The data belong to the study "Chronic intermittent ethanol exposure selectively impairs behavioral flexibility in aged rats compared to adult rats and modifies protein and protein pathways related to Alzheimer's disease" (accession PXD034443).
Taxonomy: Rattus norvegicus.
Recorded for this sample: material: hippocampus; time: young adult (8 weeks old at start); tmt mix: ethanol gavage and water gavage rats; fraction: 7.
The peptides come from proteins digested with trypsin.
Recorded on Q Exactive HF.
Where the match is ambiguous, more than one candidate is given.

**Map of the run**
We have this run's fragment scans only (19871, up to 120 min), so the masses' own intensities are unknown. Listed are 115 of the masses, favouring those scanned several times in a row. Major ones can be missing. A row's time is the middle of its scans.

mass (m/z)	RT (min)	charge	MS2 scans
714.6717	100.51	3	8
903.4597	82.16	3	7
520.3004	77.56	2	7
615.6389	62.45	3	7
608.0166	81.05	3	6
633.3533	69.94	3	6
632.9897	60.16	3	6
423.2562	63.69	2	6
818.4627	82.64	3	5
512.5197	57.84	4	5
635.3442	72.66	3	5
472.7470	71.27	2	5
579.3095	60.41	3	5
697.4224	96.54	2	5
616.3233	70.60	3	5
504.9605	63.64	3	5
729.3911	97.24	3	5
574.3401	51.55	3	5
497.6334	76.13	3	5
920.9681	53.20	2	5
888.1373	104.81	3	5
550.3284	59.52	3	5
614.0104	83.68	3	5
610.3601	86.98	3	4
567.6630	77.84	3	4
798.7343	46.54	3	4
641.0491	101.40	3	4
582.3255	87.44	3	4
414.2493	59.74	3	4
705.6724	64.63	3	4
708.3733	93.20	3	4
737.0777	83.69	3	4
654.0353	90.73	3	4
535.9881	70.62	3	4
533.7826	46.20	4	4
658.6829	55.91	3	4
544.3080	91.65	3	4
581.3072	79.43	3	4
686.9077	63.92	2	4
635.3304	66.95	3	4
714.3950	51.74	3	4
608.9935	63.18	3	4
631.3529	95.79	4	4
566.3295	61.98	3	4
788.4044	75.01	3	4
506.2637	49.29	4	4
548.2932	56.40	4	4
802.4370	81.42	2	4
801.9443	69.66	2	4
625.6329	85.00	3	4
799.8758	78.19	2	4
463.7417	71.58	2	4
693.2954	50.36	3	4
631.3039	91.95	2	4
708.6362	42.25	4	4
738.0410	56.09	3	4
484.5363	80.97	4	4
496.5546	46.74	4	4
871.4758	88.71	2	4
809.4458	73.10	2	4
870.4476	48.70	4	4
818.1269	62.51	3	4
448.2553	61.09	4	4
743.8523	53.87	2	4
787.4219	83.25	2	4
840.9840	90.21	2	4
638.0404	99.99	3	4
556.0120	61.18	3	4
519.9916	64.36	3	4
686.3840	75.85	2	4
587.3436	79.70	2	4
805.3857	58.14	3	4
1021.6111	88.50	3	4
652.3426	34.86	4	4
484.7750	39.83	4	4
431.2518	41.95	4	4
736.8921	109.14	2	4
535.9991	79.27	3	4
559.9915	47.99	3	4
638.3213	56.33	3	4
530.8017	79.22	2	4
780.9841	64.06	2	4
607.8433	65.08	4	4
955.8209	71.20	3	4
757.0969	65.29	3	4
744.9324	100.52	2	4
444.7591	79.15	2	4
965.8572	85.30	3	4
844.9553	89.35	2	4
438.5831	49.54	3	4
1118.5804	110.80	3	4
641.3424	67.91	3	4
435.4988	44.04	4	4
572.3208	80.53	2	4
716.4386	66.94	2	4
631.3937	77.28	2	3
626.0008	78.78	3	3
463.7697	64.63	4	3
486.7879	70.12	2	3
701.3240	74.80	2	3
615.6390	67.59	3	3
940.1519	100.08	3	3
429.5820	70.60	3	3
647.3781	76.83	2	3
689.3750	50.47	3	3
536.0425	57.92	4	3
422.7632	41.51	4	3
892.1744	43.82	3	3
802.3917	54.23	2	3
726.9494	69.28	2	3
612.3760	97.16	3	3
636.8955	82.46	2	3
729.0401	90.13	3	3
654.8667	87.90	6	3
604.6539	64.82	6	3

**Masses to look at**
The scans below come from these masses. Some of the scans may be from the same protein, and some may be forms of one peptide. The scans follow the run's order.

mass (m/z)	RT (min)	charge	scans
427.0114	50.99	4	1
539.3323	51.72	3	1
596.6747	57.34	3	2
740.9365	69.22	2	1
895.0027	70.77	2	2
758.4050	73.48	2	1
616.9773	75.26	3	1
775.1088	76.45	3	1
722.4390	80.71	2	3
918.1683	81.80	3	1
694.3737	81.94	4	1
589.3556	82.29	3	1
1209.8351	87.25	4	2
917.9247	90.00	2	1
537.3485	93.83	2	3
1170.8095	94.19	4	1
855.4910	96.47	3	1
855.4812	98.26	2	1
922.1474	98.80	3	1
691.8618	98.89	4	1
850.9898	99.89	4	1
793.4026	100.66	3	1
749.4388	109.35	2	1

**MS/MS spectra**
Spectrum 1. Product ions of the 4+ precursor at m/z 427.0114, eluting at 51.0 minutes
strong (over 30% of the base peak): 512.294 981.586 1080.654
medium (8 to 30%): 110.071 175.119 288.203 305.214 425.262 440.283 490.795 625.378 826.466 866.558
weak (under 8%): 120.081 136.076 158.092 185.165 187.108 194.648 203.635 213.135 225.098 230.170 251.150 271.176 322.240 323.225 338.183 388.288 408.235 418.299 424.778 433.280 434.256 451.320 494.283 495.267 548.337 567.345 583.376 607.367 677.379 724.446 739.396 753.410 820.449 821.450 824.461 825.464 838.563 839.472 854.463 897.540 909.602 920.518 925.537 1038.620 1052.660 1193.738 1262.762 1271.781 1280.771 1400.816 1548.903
Peak assignments: y1+ = 175.119; y2+ = 288.203; y3+ = 425.262; y3++ = 213.135; y4+ = 512.294; y5+ = 625.378; y6+ = 724.446; y7+ = 839.472; y8+ = 1271.781; b1+ = 434.256; b2+ = 866.558; b3+ = 981.586; b4+ = 1080.654; b5+ = 1193.738; b6+ = 1280.771; y1-NH3+ = 158.092; y2-NH3+ = 271.176; y3-NH3+ = 408.235; y4-H2O+ = 494.283; y4-NH3+ = 495.267; y5-H2O+ = 607.367; b2-H2O++ = 424.778; b6-H2O+ = 1262.762; a2+ = 838.563; a4+ = 1052.660; int. SH = 225.098; int. HL = 251.150; int. LSH = 338.183; int. K[+304.2071]D = 548.337; imm(H) = 110.071; whole tag = 305.214
Candidates, best first:
* [+304.2071]-EK[+304.2071]DVLSHLR (near certain, 99%)
From: RUN and FYVE domain containing 2 (Rufy2, A0A0G2K4D6)

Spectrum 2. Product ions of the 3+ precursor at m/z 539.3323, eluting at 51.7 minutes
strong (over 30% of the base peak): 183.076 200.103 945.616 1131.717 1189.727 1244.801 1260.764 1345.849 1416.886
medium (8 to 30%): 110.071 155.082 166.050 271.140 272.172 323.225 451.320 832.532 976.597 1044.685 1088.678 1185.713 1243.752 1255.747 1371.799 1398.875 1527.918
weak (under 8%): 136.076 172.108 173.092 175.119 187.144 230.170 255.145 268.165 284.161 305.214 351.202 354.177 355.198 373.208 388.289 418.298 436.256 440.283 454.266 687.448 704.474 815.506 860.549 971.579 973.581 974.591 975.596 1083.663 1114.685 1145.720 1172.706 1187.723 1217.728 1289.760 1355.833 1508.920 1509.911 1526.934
Peak assignments: y1+ = 175.119; y2+ = 272.172; y3+ = 704.474; y4+ = 832.532; y5+ = 945.616; y6+ = 1044.685; y7+ = 1131.717; y8+ = 1244.801; y9+ = 1345.849; y10+ = 1416.886; b2+ = 200.103; b3+ = 271.140; y2-NH3+ = 255.145; y3-NH3+ = 687.448; y4-NH3+ = 815.506; y7-NH3+ = 1114.685; y10-H2O+ = 1398.875; y11-H2O+ = 1526.934; y11-NH3+ = 1527.918; b2-NH3+ = 183.076; b4-H2O+ = 354.177; a2+ = 172.108; int. AT-H2O = 155.082; int. AT = 173.092; int. ATIS = 373.208; whole tag = 305.214
Candidates, best first:
* AQATISVLQK[+304.2071]PR (near certain, 99%)
From: Neuroplastin (Nptn, P97546)

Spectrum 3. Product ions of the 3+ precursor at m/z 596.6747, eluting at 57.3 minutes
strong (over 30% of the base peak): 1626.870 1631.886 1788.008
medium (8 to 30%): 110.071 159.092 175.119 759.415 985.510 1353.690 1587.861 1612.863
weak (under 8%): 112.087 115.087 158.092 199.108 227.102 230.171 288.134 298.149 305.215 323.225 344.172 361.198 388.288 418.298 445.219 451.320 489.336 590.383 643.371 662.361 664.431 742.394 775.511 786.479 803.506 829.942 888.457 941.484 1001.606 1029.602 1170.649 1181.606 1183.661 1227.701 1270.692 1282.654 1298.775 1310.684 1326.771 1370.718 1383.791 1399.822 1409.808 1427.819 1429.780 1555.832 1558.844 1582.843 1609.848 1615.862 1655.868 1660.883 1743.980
Peak assignments: y1+ = 175.119; y2+ = 361.198; y5+ = 662.361; y6+ = 759.415; y7+ = 888.457; y8+ = 985.510; y12+ = 1370.718; b1+ = 418.298; b2+ = 489.336; b3+ = 590.383; b5+ = 803.506; b7+ = 1029.602; b9+ = 1227.701; b10+ = 1326.771; b11+ = 1427.819; y1-NH3+ = 158.092; y2-NH3+ = 344.172; y3-NH3+ = 445.219; y6-NH3+ = 742.394; y10-NH3+ = 1181.606; y11-NH3+ = 1282.654; y12-NH3+ = 1353.690; b5-NH3+ = 786.479; b11-H2O+ = 1409.808; a5+ = 775.511; a7+ = 1001.606; a10+ = 1298.775; a11+ = 1399.822; p+ = 1788.008; imm(R-NH3) = 112.087; imm(W) = 159.092; whole tag = 305.215
Candidates, best first:
* [+304.2071]-IATGRPEPTVTWR (near certain, 99%)
From: Neurotrimin (Ntm, Q62718)

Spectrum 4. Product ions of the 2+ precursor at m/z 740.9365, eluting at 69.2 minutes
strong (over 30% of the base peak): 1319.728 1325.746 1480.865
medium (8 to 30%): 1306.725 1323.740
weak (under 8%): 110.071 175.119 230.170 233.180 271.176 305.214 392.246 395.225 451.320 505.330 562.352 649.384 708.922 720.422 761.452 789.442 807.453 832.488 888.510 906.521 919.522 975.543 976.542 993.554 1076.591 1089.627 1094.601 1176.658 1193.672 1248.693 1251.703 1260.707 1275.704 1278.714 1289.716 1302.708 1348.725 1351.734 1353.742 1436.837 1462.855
Peak assignments: y1+ = 175.119; y7+ = 761.452; y8+ = 832.488; y9+ = 919.522; y10+ = 976.542; y11+ = 1089.627; b1+ = 392.246; b2+ = 505.330; b3+ = 562.352; b4+ = 649.384; b5+ = 720.422; b6+ = 807.453; b7+ = 906.521; b8+ = 993.554; b9+ = 1094.601; b10+ = 1193.672; y2-NH3+ = 271.176; b6-H2O+ = 789.442; b7-H2O+ = 888.510; b8-H2O+ = 975.543; b9-H2O+ = 1076.591; p+ = 1480.865; whole tag = 305.214
Candidates, best first:
* [+304.2071]-SIGSASVSTVLR (near certain, 99%)
From: Neuroplastin (Nptn, P97546)

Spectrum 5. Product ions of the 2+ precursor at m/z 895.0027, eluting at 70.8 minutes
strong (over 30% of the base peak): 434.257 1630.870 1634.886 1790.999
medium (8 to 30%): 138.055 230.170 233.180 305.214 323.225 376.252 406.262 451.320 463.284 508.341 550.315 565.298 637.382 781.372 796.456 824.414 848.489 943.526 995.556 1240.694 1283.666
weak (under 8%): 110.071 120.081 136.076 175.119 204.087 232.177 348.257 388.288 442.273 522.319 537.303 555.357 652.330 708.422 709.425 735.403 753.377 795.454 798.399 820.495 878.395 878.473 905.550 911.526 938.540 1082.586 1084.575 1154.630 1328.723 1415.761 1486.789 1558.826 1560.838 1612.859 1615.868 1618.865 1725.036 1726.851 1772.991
Peak assignments: y1+ = 451.320; y2+ = 508.341; y3+ = 637.382; y4+ = 708.422; y5+ = 795.454; b1+ = 376.252; b2+ = 463.284; b3+ = 550.315; a1+ = 348.257; a3+ = 522.319; imm(F) = 120.081; whole tag = 305.214
Candidates, best first:
* [+304.2071]-ASSPSLFSAEGK[+304.2071] (near certain, 99%)
From: SH3 domain-containing kinase-binding protein 1 (Sh3kbp1, Q925Q9)

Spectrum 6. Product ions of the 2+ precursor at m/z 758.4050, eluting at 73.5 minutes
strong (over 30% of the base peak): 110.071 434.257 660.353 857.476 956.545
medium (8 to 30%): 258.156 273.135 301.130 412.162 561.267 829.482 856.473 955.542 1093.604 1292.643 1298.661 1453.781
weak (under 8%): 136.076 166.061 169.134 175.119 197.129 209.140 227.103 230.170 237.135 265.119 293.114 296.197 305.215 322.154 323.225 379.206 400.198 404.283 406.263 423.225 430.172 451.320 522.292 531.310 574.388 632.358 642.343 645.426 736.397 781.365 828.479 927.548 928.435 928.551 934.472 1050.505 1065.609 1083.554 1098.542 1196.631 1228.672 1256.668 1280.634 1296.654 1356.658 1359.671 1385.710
Peak assignments: y4+ = 561.267; b1+ = 434.257; b2+ = 531.310; b3+ = 660.353; b5+ = 856.473; b6+ = 955.542; b3-H2O+ = 642.343; a1+ = 406.263; a3+ = 632.358; a5+ = 828.479; a6+ = 927.548; int. PV-CO = 169.134; int. PV = 197.129; int. VH-CO = 209.140; int. PE = 227.103; int. VH = 237.135; int. YE-CO = 265.119; int. HY-CO = 273.135; int. YE = 293.114; int. PVV = 296.197; int. HY = 301.130; int. VHY = 400.198; int. HYE-H2O = 412.162; int. PEPV = 423.225; int. HYE = 430.172; int. PEPVV = 522.292; imm(H) = 110.071; imm(Y) = 136.076; whole tag = 305.215
Candidates, best first:
* [+304.2071]-EPEPVVHYEI (very likely, 95%)
From: NADH dehydrogenase [ubiquinone] 1 beta subcomplex subunit 8, mitochondrial (Ndufb8, B2RYS8)

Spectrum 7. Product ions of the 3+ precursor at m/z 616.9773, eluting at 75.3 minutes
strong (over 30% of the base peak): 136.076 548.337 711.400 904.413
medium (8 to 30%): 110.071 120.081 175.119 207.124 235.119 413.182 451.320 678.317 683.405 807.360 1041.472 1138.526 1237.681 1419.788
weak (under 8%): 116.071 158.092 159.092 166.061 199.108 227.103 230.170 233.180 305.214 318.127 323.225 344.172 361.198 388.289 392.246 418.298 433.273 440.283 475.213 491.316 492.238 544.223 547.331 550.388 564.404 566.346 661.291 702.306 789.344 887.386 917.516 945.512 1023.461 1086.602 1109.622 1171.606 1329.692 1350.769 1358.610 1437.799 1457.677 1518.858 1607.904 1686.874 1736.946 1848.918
Peak assignments: y1+ = 175.119; y2+ = 361.198; y3+ = 492.238; y4+ = 678.317; y5+ = 807.360; y6+ = 904.413; y7+ = 1041.472; y8+ = 1138.526; y10+ = 1358.610; y11+ = 1457.677; b1+ = 392.246; b2+ = 491.316; b3+ = 548.337; b4+ = 711.400; b6+ = 945.512; b8+ = 1171.606; y1-NH3+ = 158.092; y2-NH3+ = 344.172; y3-NH3+ = 475.213; y4-NH3+ = 661.291; y5-H2O+ = 789.344; y6-NH3+ = 887.386; y7-H2O+ = 1023.461; a4+ = 683.405; a6+ = 917.516; p+ = 1848.918; int. PE-CO = 199.108; int. PH-CO = 207.124; int. PE = 227.103; int. PH = 235.119; int. WM = 318.127; int. PEW = 413.182; int. PEWM = 544.223; imm(H) = 110.071; imm(Y) = 136.076; imm(W) = 159.092; whole tag = 305.214
Candidates, best first:
* [+304.2071]-SVGYPHPEWMWR (near certain, 99%)
From: Neuroplastin (Nptn, P97546)

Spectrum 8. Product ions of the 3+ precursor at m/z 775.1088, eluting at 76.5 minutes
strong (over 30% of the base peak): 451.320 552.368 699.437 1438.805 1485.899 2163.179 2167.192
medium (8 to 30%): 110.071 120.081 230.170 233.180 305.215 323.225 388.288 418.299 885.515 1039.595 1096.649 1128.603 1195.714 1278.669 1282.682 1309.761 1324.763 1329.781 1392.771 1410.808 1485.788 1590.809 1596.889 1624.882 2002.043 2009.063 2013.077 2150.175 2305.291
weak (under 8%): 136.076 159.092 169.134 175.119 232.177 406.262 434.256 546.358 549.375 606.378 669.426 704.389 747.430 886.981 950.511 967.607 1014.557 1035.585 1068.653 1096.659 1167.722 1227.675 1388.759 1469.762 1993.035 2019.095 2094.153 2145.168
Peak assignments: y1+ = 451.320; y2+ = 552.368; y3+ = 699.437; y4+ = 885.515; y5+ = 1014.557; y6+ = 1128.603; y7+ = 1227.675; b1+ = 406.262; b3+ = 967.607; b4+ = 1096.649; b5+ = 1195.714; b6+ = 1309.761; b7+ = 1438.805; b8+ = 1624.882; y4-H2O++ = 434.256; a4+ = 1068.653; a5+ = 1167.722; a7+ = 1410.808; a8+ = 1596.889; imm(F) = 120.081; imm(W) = 159.092; whole tag = 305.215
Candidates, best first:
* [+304.2071]-TK[+304.2071]EEVNEWFTK[+304.2071] (near certain, 99%)
From: Ribosome assembly factor mrt4 (Mrto4, A6ITL7)

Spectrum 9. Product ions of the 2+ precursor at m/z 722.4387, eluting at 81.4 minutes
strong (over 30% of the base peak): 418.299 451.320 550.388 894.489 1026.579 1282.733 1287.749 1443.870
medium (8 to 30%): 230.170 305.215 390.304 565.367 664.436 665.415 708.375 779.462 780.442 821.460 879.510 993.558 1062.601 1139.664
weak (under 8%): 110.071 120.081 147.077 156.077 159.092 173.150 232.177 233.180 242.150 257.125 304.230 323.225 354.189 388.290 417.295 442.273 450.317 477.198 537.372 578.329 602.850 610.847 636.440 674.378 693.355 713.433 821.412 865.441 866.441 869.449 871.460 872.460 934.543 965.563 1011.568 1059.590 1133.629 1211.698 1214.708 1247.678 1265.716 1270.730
Peak assignments: y1+ = 451.320; y2+ = 550.388; y3+ = 665.415; y4+ = 780.442; y5+ = 879.510; y6+ = 1026.579; b1+ = 418.299; b2+ = 565.367; b3+ = 664.436; b4+ = 779.462; b5+ = 894.489; b6+ = 993.558; a1+ = 390.304; a2+ = 537.372; a3+ = 636.440; a6+ = 965.563; p-H2O++ = 713.433; p+ = 1443.870; int. FVDD = 477.198; imm(F) = 120.081; whole tag = 305.215
Candidates, best first:
* [+304.2071]-IFVDDVK[+304.2071] (near certain, 99%)
From: Secernin-1 (Scrn1, Q6AY84)

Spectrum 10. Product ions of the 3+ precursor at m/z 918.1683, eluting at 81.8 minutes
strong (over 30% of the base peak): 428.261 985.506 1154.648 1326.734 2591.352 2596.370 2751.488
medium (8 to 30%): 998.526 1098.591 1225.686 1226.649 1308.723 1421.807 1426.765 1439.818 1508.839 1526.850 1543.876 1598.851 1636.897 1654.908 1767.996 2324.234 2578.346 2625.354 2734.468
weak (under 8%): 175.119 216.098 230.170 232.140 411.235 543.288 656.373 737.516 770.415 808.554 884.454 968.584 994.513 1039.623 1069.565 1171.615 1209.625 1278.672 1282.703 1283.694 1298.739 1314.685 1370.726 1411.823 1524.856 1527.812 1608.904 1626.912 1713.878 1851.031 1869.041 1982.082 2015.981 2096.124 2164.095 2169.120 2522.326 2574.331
Peak assignments: y1+ = 175.119; y2+ = 232.140; y4+ = 428.261; y5+ = 543.288; y6+ = 656.373; y7+ = 770.415; y8+ = 884.454; y9+ = 985.506; y10+ = 1098.591; y11+ = 1226.649; y13+ = 1426.765; y14+ = 1527.812; y15+ = 1598.851; y16+ = 1713.878; y19+ = 2015.981; b1+ = 737.516; b2+ = 808.554; b3+ = 968.584; b4+ = 1039.623; b5+ = 1154.648; b6+ = 1225.686; b7+ = 1326.734; b8+ = 1439.818; b9+ = 1526.850; b10+ = 1654.908; b11+ = 1767.996; b12+ = 1869.041; y4-NH3+ = 411.235; y11-NH3+ = 1209.625; b7-H2O+ = 1308.723; b8-H2O+ = 1421.807; b9-H2O+ = 1508.839; b10-H2O+ = 1636.897; b12-H2O+ = 1851.031; a7+ = 1298.739; a8+ = 1411.823; a10+ = 1626.912; int. SQ = 216.098
Candidates, best first:
* [+304.2071]-K[+304.2071]AC[+57.0215]ADATLSQITNNIDPVGR (near certain, 99%)
From: Guanine nucleotide-binding protein G(I)/G(S)/G(T) subunit beta-1 (Gnb1, P54311)

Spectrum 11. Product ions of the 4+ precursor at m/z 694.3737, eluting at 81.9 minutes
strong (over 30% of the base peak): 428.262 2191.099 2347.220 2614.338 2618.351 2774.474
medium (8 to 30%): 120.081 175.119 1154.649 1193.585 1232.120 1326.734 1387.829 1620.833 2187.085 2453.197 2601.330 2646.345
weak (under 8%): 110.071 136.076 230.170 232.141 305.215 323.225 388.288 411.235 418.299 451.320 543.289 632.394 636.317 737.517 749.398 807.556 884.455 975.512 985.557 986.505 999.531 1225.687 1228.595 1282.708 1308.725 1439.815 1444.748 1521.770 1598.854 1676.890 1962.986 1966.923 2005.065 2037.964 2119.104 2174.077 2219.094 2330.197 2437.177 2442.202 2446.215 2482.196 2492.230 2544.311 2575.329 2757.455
Peak assignments: no assignments
Candidates, best first: unassigned

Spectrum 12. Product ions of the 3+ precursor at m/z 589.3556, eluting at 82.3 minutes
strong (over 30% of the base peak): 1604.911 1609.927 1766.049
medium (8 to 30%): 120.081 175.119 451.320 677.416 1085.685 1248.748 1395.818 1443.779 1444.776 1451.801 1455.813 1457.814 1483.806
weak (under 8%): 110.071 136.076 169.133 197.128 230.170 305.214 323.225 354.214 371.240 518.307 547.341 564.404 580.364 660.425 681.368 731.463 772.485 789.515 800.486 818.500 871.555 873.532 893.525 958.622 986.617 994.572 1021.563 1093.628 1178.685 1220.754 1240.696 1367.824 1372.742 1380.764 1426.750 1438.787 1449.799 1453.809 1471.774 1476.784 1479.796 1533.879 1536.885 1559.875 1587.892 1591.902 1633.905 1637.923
Peak assignments: y1+ = 451.320; y2+ = 580.364; y3+ = 677.416; y7++ = 518.307; b2+ = 547.341; b3+ = 660.425; b4+ = 731.463; b5+ = 818.500; b5-H2O+ = 800.486; p+ = 1766.049; whole tag = 305.214
Candidates, best first:
* [+304.2071]-ELLASVTAPEK[+304.2071] (likely, 80%)
From: Alpha-2 antiplasmin (Serpinf1, Q68G45), if the peptide is right

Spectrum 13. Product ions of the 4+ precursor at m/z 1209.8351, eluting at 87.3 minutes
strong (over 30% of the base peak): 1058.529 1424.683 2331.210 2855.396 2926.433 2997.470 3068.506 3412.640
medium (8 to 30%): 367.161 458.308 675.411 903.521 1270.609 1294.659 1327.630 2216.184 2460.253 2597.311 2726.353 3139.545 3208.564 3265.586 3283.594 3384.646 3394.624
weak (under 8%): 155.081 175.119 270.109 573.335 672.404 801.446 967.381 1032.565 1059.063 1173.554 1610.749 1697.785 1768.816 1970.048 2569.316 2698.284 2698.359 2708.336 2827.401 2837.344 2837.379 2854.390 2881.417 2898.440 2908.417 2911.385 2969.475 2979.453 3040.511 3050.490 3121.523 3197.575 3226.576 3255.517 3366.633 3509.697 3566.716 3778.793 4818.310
Peak assignments: y1+ = 175.119; y4+ = 458.308; y5+ = 573.335; y6+ = 672.404; y7+ = 801.446; y9+ = 1058.529; y10+ = 1173.554; y11+ = 1270.609; y12+ = 1327.630; y13+ = 1424.683; y15+ = 1610.749; y16+ = 1697.785; y17+ = 1768.816; b3+ = 675.411; b5+ = 903.521; b6+ = 1032.565; b8+ = 1294.659; b11+ = 1970.048; b12++ = 1059.063; b13+ = 2216.184; b14+ = 2331.210; b15+ = 2460.253; b16+ = 2597.311; b17+ = 2726.353; b18+ = 2855.396; b19+ = 2926.433; b20+ = 2997.470; b21+ = 3068.506; b22+ = 3139.545; b23+ = 3226.576; b24+ = 3283.594; b25+ = 3412.640; b26+ = 3509.697; b27+ = 3566.716; b29+ = 3778.793; b17-H2O+ = 2708.336; b18-H2O+ = 2837.379; b19-H2O+ = 2908.417; b20-H2O+ = 2979.453; b21-H2O+ = 3050.490; b22-H2O+ = 3121.523; b23-H2O+ = 3208.564; b24-H2O+ = 3265.586; b25-H2O+ = 3394.624; a16+ = 2569.316; a17+ = 2698.359; a18+ = 2827.401; a19+ = 2898.440; a20+ = 2969.475; a21+ = 3040.511; a25+ = 3384.646; int. PG = 155.081; int. GPD = 270.109; int. PGPD = 367.161
Candidates, best first:
* [+304.2071]-RVDIDEFDENK[+304.2071]FVDEHEEAAAASGEPGPDPC[+57.0215]EVDGLLR (near certain, 99%)
From: Actin-related protein 2/3 complex subunit 5-like protein (Arpc5l, A1L108)

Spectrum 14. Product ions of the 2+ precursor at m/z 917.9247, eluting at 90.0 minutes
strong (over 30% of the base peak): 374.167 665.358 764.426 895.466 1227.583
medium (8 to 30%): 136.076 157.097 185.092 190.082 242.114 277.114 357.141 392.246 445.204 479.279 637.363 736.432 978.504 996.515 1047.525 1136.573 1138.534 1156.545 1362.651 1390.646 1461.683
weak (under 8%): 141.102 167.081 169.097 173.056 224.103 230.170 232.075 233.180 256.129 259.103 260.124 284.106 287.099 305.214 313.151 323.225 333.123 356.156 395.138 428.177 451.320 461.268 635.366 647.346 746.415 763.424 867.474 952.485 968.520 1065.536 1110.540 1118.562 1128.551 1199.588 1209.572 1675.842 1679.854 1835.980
Peak assignments: y2+ = 190.082; y3+ = 277.114; y4+ = 374.167; y5+ = 445.204; b1+ = 392.246; b2+ = 479.279; b3+ = 665.358; b4+ = 764.426; b5+ = 895.466; b6+ = 996.515; b7+ = 1156.545; b8+ = 1227.583; b9+ = 1390.646; b10+ = 1461.683; y2-NH3+ = 173.056; y3-H2O+ = 259.103; y4-H2O+ = 356.156; y4-NH3+ = 357.141; y5-NH3+ = 428.177; b2-H2O+ = 461.268; b3-H2O+ = 647.346; b4-H2O+ = 746.415; b6-H2O+ = 978.504; b7-H2O+ = 1138.534; b8-H2O+ = 1209.572; a3+ = 637.363; a4+ = 736.432; a5+ = 867.474; a6+ = 968.520; a7+ = 1128.551; a8+ = 1199.588; a9+ = 1362.651; int. AP-CO = 141.102; int. PS-CO = 157.097; int. PS-H2O = 167.081; int. AP = 169.097; int. PS = 185.092; int. PSG-H2O = 224.103; int. C[+57.0215]A = 232.075; int. PSG = 242.114; int. APS = 256.129; int. APSG = 313.151; int. TC[+57.0215]A = 333.123; int. C[+57.0215]AY = 395.138; imm(Y) = 136.076; whole tag = 305.214
Candidates, best first:
* [+304.2071]-SSWVMTC[+57.0215]AYAPSGN (near certain, 99%)
From: Guanine nucleotide-binding protein G(I)/G(S)/G(T) subunit beta-1 (Gnb1, P54311) (or a close relative)

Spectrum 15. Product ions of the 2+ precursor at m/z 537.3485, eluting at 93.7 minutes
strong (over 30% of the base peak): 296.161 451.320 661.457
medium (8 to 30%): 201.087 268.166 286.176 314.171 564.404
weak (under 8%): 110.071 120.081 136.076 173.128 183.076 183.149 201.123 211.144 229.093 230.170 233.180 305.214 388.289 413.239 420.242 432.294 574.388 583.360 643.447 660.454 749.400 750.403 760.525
Peak assignments: y1+ = 451.320; y2+ = 564.404; y3+ = 661.457; y4+ = 760.525; b2+ = 201.087; b3+ = 314.171; b4+ = 413.239; y3-H2O+ = 643.447; b2-H2O+ = 183.076; b3-H2O+ = 296.161; a3+ = 286.176; int. SI-CO = 173.128; int. PL-CO = 183.149; int. SI = 201.123; int. PL = 211.144; whole tag = 305.214
Candidates, best first:
* [+42.0106]-ASIVPLK[+304.2071] (near certain, 99%)
From: ATP synthase F(0) complex subunit f, mitochondrial (Atp5mf, D3ZAF6)

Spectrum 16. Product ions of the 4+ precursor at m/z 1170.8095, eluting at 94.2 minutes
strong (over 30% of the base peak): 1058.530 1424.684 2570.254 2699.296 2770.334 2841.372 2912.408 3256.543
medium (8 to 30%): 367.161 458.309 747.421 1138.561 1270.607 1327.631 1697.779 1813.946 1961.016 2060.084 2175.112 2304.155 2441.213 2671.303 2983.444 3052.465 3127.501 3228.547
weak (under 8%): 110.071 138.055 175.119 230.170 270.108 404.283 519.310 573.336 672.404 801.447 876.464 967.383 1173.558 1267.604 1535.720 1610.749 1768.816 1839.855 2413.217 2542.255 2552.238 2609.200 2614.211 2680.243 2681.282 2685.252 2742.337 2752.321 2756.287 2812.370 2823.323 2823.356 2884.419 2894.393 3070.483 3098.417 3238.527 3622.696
Compared with scan 13, this peptide measures about 156.10 Da lighter. Shared peaks include scan 13's y9+, y10+, y11+, y12+, y13+, y15+, y16+ and y17+. Moved by the same mass: that scan's b3+ to 519.310 (b2+ here), b5+ to 747.421 (b4+ here), b6+ to 876.464 (b5+ here), b8+ to 1138.561 (b7+ here), b11+ to 1813.946 (b10+ here).
Peak assignments: y1+ = 175.119; y4+ = 458.309; y5+ = 573.336; y6+ = 672.404; y7+ = 801.447; y9+ = 1058.530; y10+ = 1173.558; y11+ = 1270.607; y12+ = 1327.631; y13+ = 1424.684; y15+ = 1610.749; y16+ = 1697.779; y17+ = 1768.816; y18+ = 1839.855; b1+ = 404.283; b2+ = 519.310; b4+ = 747.421; b5+ = 876.464; b7+ = 1138.561; b8+ = 1267.604; b10+ = 1813.946; b11+ = 1961.016; b12+ = 2060.084; b13+ = 2175.112; b14+ = 2304.155; b15+ = 2441.213; b16+ = 2570.254; b17+ = 2699.296; b18+ = 2770.334; b19+ = 2841.372; b20+ = 2912.408; b21+ = 2983.444; b22+ = 3070.483; b23+ = 3127.501; b24+ = 3256.543; b28+ = 3622.696; b16-H2O+ = 2552.238; b17-H2O+ = 2681.282; b18-H2O+ = 2752.321; b19-H2O+ = 2823.356; b20-H2O+ = 2894.393; b22-H2O+ = 3052.465; b24-H2O+ = 3238.527; a15+ = 2413.217; a16+ = 2542.255; a17+ = 2671.303; a18+ = 2742.337; a20+ = 2884.419; a24+ = 3228.547; int. GPD = 270.108; int. PGPD = 367.161; imm(H) = 110.071
Candidates, best first:
* [+304.2071]-VDIDEFDENK[+304.2071]FVDEHEEAAAASGEPGPDPC[+57.0215]EVDGLLR (near certain, 99%)
From: Actin-related protein 2/3 complex subunit 5-like protein (Arpc5l, A1L108)

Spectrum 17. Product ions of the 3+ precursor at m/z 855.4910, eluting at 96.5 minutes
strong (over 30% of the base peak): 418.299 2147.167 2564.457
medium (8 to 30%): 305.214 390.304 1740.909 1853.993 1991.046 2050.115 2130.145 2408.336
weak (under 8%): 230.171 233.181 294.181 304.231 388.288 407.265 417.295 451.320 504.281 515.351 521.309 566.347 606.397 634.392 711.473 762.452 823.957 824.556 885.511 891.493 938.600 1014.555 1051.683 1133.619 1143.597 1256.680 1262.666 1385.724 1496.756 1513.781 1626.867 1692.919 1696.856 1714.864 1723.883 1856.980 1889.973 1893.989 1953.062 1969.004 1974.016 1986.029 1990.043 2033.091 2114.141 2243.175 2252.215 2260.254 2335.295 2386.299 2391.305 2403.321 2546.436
Peak assignments: y1+ = 451.320; y2+ = 566.347; y4+ = 885.511; y5+ = 1014.555; y6+ = 1143.597; y7+ = 1256.680; y8+ = 1385.724; y9+ = 1513.781; y10+ = 1626.867; y11+ = 1740.909; y12+ = 1853.993; y13+ = 1953.062; y14+ = 2050.115; y15+ = 2147.167; b1+ = 418.299; b2+ = 515.351; b4+ = 711.473; b5+ = 824.556; b6+ = 938.600; b7+ = 1051.683; b15+ = 2114.141; y9-NH3+ = 1496.756; y11-NH3+ = 1723.883; y14-NH3+ = 2033.091; y15-NH3+ = 2130.145; a1+ = 390.304; p+ = 2564.457; int. PPV = 294.181; int. PPVL = 407.265; int. PPVLN = 521.309; int. PPVLNL = 634.392; whole tag = 305.214
Candidates, best first:
* [+304.2071]-LPPVLNLQELEEYRDK[+304.2071] (near certain, 99%)
From: Syndetin (Vps50, F1LSG8)

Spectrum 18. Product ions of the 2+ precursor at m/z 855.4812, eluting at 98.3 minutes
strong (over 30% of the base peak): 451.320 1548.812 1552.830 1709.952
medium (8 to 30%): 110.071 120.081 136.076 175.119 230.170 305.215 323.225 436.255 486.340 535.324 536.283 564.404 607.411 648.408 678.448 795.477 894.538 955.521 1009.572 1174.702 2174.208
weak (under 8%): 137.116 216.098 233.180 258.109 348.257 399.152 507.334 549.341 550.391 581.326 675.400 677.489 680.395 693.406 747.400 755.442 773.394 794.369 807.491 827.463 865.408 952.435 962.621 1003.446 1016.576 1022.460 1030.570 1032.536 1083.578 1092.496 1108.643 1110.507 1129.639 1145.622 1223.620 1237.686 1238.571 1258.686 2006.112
Peak assignments: y1+ = 175.119; y4+ = 486.340; y7+ = 755.442; y9+ = 1030.570; y10+ = 1129.639; y11+ = 1258.686; b2+ = 581.326; b3+ = 680.395; b4+ = 827.463; b5+ = 955.521; p+ = 1709.952; imm(F) = 120.081; whole tag = 305.215
Candidates, best first:
* [+304.2071]-FEVFQPGDLVVR (very likely, 90%)
From: Potassium/sodium hyperpolarization-activated cyclic nucleotide-gated channel 3 (Hcn3, Q9JKA8)

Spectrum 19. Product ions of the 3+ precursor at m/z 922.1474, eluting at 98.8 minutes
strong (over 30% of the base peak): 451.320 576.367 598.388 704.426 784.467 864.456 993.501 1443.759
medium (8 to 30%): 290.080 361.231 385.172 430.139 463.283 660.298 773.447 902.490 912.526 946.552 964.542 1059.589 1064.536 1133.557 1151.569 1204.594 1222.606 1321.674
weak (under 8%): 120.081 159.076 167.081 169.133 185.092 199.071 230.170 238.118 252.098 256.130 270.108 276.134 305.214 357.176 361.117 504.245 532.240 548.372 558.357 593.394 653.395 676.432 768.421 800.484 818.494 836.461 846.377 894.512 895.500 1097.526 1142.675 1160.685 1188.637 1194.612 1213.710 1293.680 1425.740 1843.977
Peak assignments: y1+ = 451.320; y2+ = 598.388; y3+ = 784.467; y4+ = 912.526; y5+ = 1059.589; y6+ = 1188.637; y9+ = 1443.759; b2+ = 463.283; b3+ = 576.367; b4+ = 704.426; b5+ = 864.456; b6+ = 993.501; b7+ = 1064.536; b8+ = 1151.569; b9+ = 1222.606; b10+ = 1321.674; y4-H2O+ = 894.512; y4-NH3+ = 895.500; y9-H2O+ = 1425.740; b3-H2O+ = 558.357; b8-H2O+ = 1133.557; b9-H2O+ = 1204.594; a3+ = 548.372; a4+ = 676.432; a5+ = 836.461; a9+ = 1194.612; a10+ = 1293.680; int. AS = 159.076; int. PS-H2O = 167.081; int. PS = 185.092; int. PSA-H2O = 238.118; int. PSA = 256.130; int. FQ = 276.134; int. C[+57.0215]E = 290.080; int. C[+57.0215]EA = 361.117; int. PSAE = 385.172; int. PSAEF = 532.240; int. PSAEFQ = 660.298; imm(F) = 120.081; whole tag = 305.214
Candidates, best first:
* [+304.2071]-GTLQC[+57.0215]EASAVPSAEFQWFK[+304.2071] (near certain, 99%)
From: Neurotrimin (Ntm, Q62718)

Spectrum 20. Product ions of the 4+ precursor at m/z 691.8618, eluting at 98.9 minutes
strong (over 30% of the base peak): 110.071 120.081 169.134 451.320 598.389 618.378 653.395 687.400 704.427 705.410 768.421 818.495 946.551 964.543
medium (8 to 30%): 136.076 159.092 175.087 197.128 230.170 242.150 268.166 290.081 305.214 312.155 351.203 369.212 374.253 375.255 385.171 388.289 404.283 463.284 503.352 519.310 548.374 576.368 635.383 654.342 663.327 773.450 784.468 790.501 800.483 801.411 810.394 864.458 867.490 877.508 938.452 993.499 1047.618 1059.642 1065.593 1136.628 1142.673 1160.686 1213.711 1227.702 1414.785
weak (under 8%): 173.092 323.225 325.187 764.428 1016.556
The same neutral mass as scan 19, at another charge and at about the same time. The peaks in common include scan 19's b2+, b3+, b4+, b5+, b6+, y1+, y2+ and y3+.
Peak assignments: y1+ = 451.320; y2+ = 598.389; y3+ = 784.468; b2+ = 463.284; b3+ = 576.368; b4+ = 704.427; b5+ = 864.458; b6+ = 993.499; b4-NH3+ = 687.400; a3+ = 548.374; int. AVP = 268.166; int. PSAE = 385.171; imm(F) = 120.081; imm(W) = 159.092; whole tag = 305.214
Candidates, best first:
* [+304.2071]-GTLQC[+57.0215]EASAVPSAEFQWFK[+304.2071] (very likely, 90%)
From: Neurotrimin (Ntm, Q62718)

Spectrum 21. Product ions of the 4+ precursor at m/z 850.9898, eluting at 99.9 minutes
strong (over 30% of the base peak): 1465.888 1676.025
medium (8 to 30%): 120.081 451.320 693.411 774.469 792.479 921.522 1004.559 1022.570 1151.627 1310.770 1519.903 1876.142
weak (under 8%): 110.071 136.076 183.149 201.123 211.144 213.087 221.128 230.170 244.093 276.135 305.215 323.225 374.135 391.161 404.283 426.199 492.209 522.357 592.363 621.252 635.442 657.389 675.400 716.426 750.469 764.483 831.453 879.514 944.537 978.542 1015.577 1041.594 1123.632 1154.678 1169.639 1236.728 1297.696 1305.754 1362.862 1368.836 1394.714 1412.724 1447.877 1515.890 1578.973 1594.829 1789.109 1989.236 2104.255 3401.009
Peak assignments: y1+ = 451.320; y2+ = 522.357; y3+ = 635.442; y4+ = 750.469; y5+ = 879.514; y7+ = 1368.836; y8+ = 1465.888; y9+ = 1578.973; y10+ = 1676.025; y11+ = 1789.109; y12+ = 1876.142; y13+ = 1989.236; y14+ = 2104.255; b1+ = 404.283; b3+ = 592.363; b4+ = 693.411; b5+ = 792.479; b6+ = 921.522; b7+ = 1022.570; b8+ = 1169.639; b9+ = 1297.696; b10+ = 1412.724; y8-H2O+ = 1447.877; b4-H2O+ = 675.400; b5-H2O+ = 774.469; b7-H2O+ = 1004.559; b8-H2O+ = 1151.627; b10-H2O+ = 1394.714; b12-H2O+ = 1594.829; a5+ = 764.483; int. LP-CO = 183.149; int. TV = 201.123; int. LP = 211.144; int. QD = 244.093; int. FQ = 276.135; int. FQD = 391.161; int. TFQD = 492.209; int. PGK[+304.2071]E = 716.426; int. PGK[+304.2071]ED = 831.453; int. PGK[+304.2071]EDL = 944.537; imm(F) = 120.081; whole tag = 305.215
Candidates, best first:
* [+304.2071]-VSTTVETFQDLSLPIPGK[+304.2071]EDLAK[+304.2071] (near certain, 99%)
From: Ubiquitin carboxyl-terminal hydrolase (Usp20, A6JU13)

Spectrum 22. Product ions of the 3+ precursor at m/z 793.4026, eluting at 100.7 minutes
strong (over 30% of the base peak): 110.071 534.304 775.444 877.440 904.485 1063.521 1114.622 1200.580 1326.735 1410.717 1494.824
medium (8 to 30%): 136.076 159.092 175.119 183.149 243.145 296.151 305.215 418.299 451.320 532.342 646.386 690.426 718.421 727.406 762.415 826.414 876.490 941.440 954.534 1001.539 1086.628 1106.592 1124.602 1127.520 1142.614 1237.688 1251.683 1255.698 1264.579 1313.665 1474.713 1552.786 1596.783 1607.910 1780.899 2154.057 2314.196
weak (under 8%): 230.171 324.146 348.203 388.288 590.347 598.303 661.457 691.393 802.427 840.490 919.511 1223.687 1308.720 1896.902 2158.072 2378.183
Peak assignments: y1+ = 175.119; y4+ = 598.303; y6+ = 826.414; y7+ = 941.440; y8+ = 1127.520; y9+ = 1264.579; y11+ = 1474.713; b1+ = 418.299; b2+ = 532.342; b3+ = 718.421; b4+ = 775.444; b5+ = 904.485; b6+ = 1001.539; b7+ = 1114.622; b8+ = 1251.683; b10+ = 1552.786; b12+ = 1780.899; y4-CH4SO+ = 534.304; y6-CH4SO+ = 762.415; y7-CH4SO+ = 877.440; y8-CH4SO+ = 1063.521; y9-CH4SO+ = 1200.580; y10-CH4SO+ = 1313.665; y11-CH4SO+ = 1410.717; y13-CH4SO+ = 1596.783; y15-CH4SO+ = 1896.902; a3+ = 690.426; a5+ = 876.490; a7+ = 1086.628; a8+ = 1223.687; p+ = 2378.183; int. HW-CO = 296.151; int. HW = 324.146; int. PIH = 348.203; imm(H) = 110.071; imm(Y) = 136.076; imm(W) = 159.092; whole tag = 305.215
Candidates, best first:
* [+304.2071]-LNWGEPIHWDLDM[+15.9949]YIR (near certain, 99%)
From: NADH dehydrogenase [ubiquinone] 1 beta subcomplex subunit 8, mitochondrial (Ndufb8, B2RYS8)

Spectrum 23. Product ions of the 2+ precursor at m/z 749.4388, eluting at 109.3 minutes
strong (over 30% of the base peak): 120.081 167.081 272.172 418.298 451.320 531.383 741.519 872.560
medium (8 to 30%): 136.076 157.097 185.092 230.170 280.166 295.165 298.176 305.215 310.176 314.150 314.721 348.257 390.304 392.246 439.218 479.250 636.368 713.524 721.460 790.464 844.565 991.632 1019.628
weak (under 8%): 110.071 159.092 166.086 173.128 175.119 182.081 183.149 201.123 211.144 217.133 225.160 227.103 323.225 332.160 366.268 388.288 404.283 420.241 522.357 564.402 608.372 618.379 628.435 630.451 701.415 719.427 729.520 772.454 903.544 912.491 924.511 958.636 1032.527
Peak assignments: y1+ = 182.081; y2+ = 295.165; y4+ = 479.250; b1+ = 418.298; b2+ = 531.383; b3+ = 628.435; b4+ = 741.519; b5+ = 872.560; b6+ = 1019.628; a1+ = 390.304; a4+ = 713.524; a5+ = 844.565; a6+ = 991.632; int. PS-CO = 157.097; int. PS-H2O = 167.081; int. SL-CO = 173.128; int. LP-CO = 183.149; int. PS = 185.092; int. SL = 201.123; int. LP = 211.144; int. PSL-H2O = 280.166; int. PSL = 298.176; int. FPS-H2O = 314.150; int. FPS = 332.160; imm(F) = 120.081; imm(Y) = 136.076; whole tag = 305.215
Candidates, best first:
* [+304.2071]-ILPIMFPSLY (near certain, 99%)
From: Serine/threonine-protein phosphatase 2A 56 kDa regulatory subunit (Ppp2r5c, A0A8I6A0C3)

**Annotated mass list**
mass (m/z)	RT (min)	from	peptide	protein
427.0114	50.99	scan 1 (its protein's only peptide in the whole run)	[+304.2071]-EK[+304.2071]DVLSHLR	Rufy2 (rests on one peptide)
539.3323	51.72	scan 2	AQATISVLQK[+304.2071]PR	Nptn
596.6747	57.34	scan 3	[+304.2071]-IATGRPEPTVTWR	Ntm
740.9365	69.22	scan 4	[+304.2071]-SIGSASVSTVLR	Nptn
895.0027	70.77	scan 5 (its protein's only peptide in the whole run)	[+304.2071]-ASSPSLFSAEGK[+304.2071]	Sh3kbp1 (rests on one peptide)
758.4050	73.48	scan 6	[+304.2071]-EPEPVVHYEI	Ndufb8
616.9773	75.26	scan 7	[+304.2071]-SVGYPHPEWMWR	Nptn
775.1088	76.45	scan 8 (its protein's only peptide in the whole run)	[+304.2071]-TK[+304.2071]EEVNEWFTK[+304.2071]	Mrto4 (rests on one peptide)
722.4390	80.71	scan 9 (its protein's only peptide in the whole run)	[+304.2071]-IFVDDVK[+304.2071]	Scrn1 (rests on one peptide)
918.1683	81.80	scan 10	[+304.2071]-K[+304.2071]AC[+57.0215]ADATLSQITNNIDPVGR	Gnb1
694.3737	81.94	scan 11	unlabelled	-
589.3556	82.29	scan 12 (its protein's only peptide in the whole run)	[+304.2071]-ELLASVTAPEK[+304.2071] (uncertain)	Serpinf1, if the peptide is right (rests on one peptide)
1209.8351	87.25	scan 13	[+304.2071]-RVDIDEFDENK[+304.2071]FVDEHEEAAAASGEPGPDPC[+57.0215]EVDGLLR	Arpc5l
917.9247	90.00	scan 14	[+304.2071]-SSWVMTC[+57.0215]AYAPSGN	Gnb1 (or a close relative)
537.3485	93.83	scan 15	[+42.0106]-ASIVPLK[+304.2071]	Atp5mf
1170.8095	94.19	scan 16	[+304.2071]-VDIDEFDENK[+304.2071]FVDEHEEAAAASGEPGPDPC[+57.0215]EVDGLLR	Arpc5l
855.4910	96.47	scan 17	[+304.2071]-LPPVLNLQELEEYRDK[+304.2071]	Vps50
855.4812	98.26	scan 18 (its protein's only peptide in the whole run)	[+304.2071]-FEVFQPGDLVVR	Hcn3 (rests on one peptide)
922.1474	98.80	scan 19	[+304.2071]-GTLQC[+57.0215]EASAVPSAEFQWFK[+304.2071]	Ntm
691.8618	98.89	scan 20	[+304.2071]-GTLQC[+57.0215]EASAVPSAEFQWFK[+304.2071]	Ntm
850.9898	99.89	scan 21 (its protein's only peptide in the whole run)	[+304.2071]-VSTTVETFQDLSLPIPGK[+304.2071]EDLAK[+304.2071]	Usp20 (rests on one peptide)
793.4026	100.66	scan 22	[+304.2071]-LNWGEPIHWDLDM[+15.9949]YIR	Ndufb8
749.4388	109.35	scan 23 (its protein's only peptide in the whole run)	[+304.2071]-ILPIMFPSLY	Ppp2r5c (rests on one peptide)

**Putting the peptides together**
- Scans 2, 4 and 7: 3 peptides of Neuroplastin (Nptn, P97546). These scans cover residues 138-149, 260-271 and 320-331 of its 393 residues.
- Scans 3, 19 and 20: 2 peptides of Neurotrimin (Ntm, Q62718). These scans cover residues 158-170 and 239-257 of its 344 residues.
- Scans 6 and 22: 2 peptides of NADH dehydrogenase [ubiquinone] 1 beta subcomplex subunit 8, mitochondrial (Ndufb8, B2RYS8). These scans cover residues 99-114 and 177-186 of its 186 residues.
- Scans 10 and 14: 2 peptides of Guanine nucleotide-binding protein G(I)/G(S)/G(T) subunit beta-1 (Gnb1, P54311). These scans cover residues 23-42 and 97-110 of its 340 residues. 1 of the peptides could also come from a close relative.
- Scans 13 and 16: 2 peptides of Actin-related protein 2/3 complex subunit 5-like protein (Arpc5l, A1L108). These scans cover residues 12-49 of its 153 residues.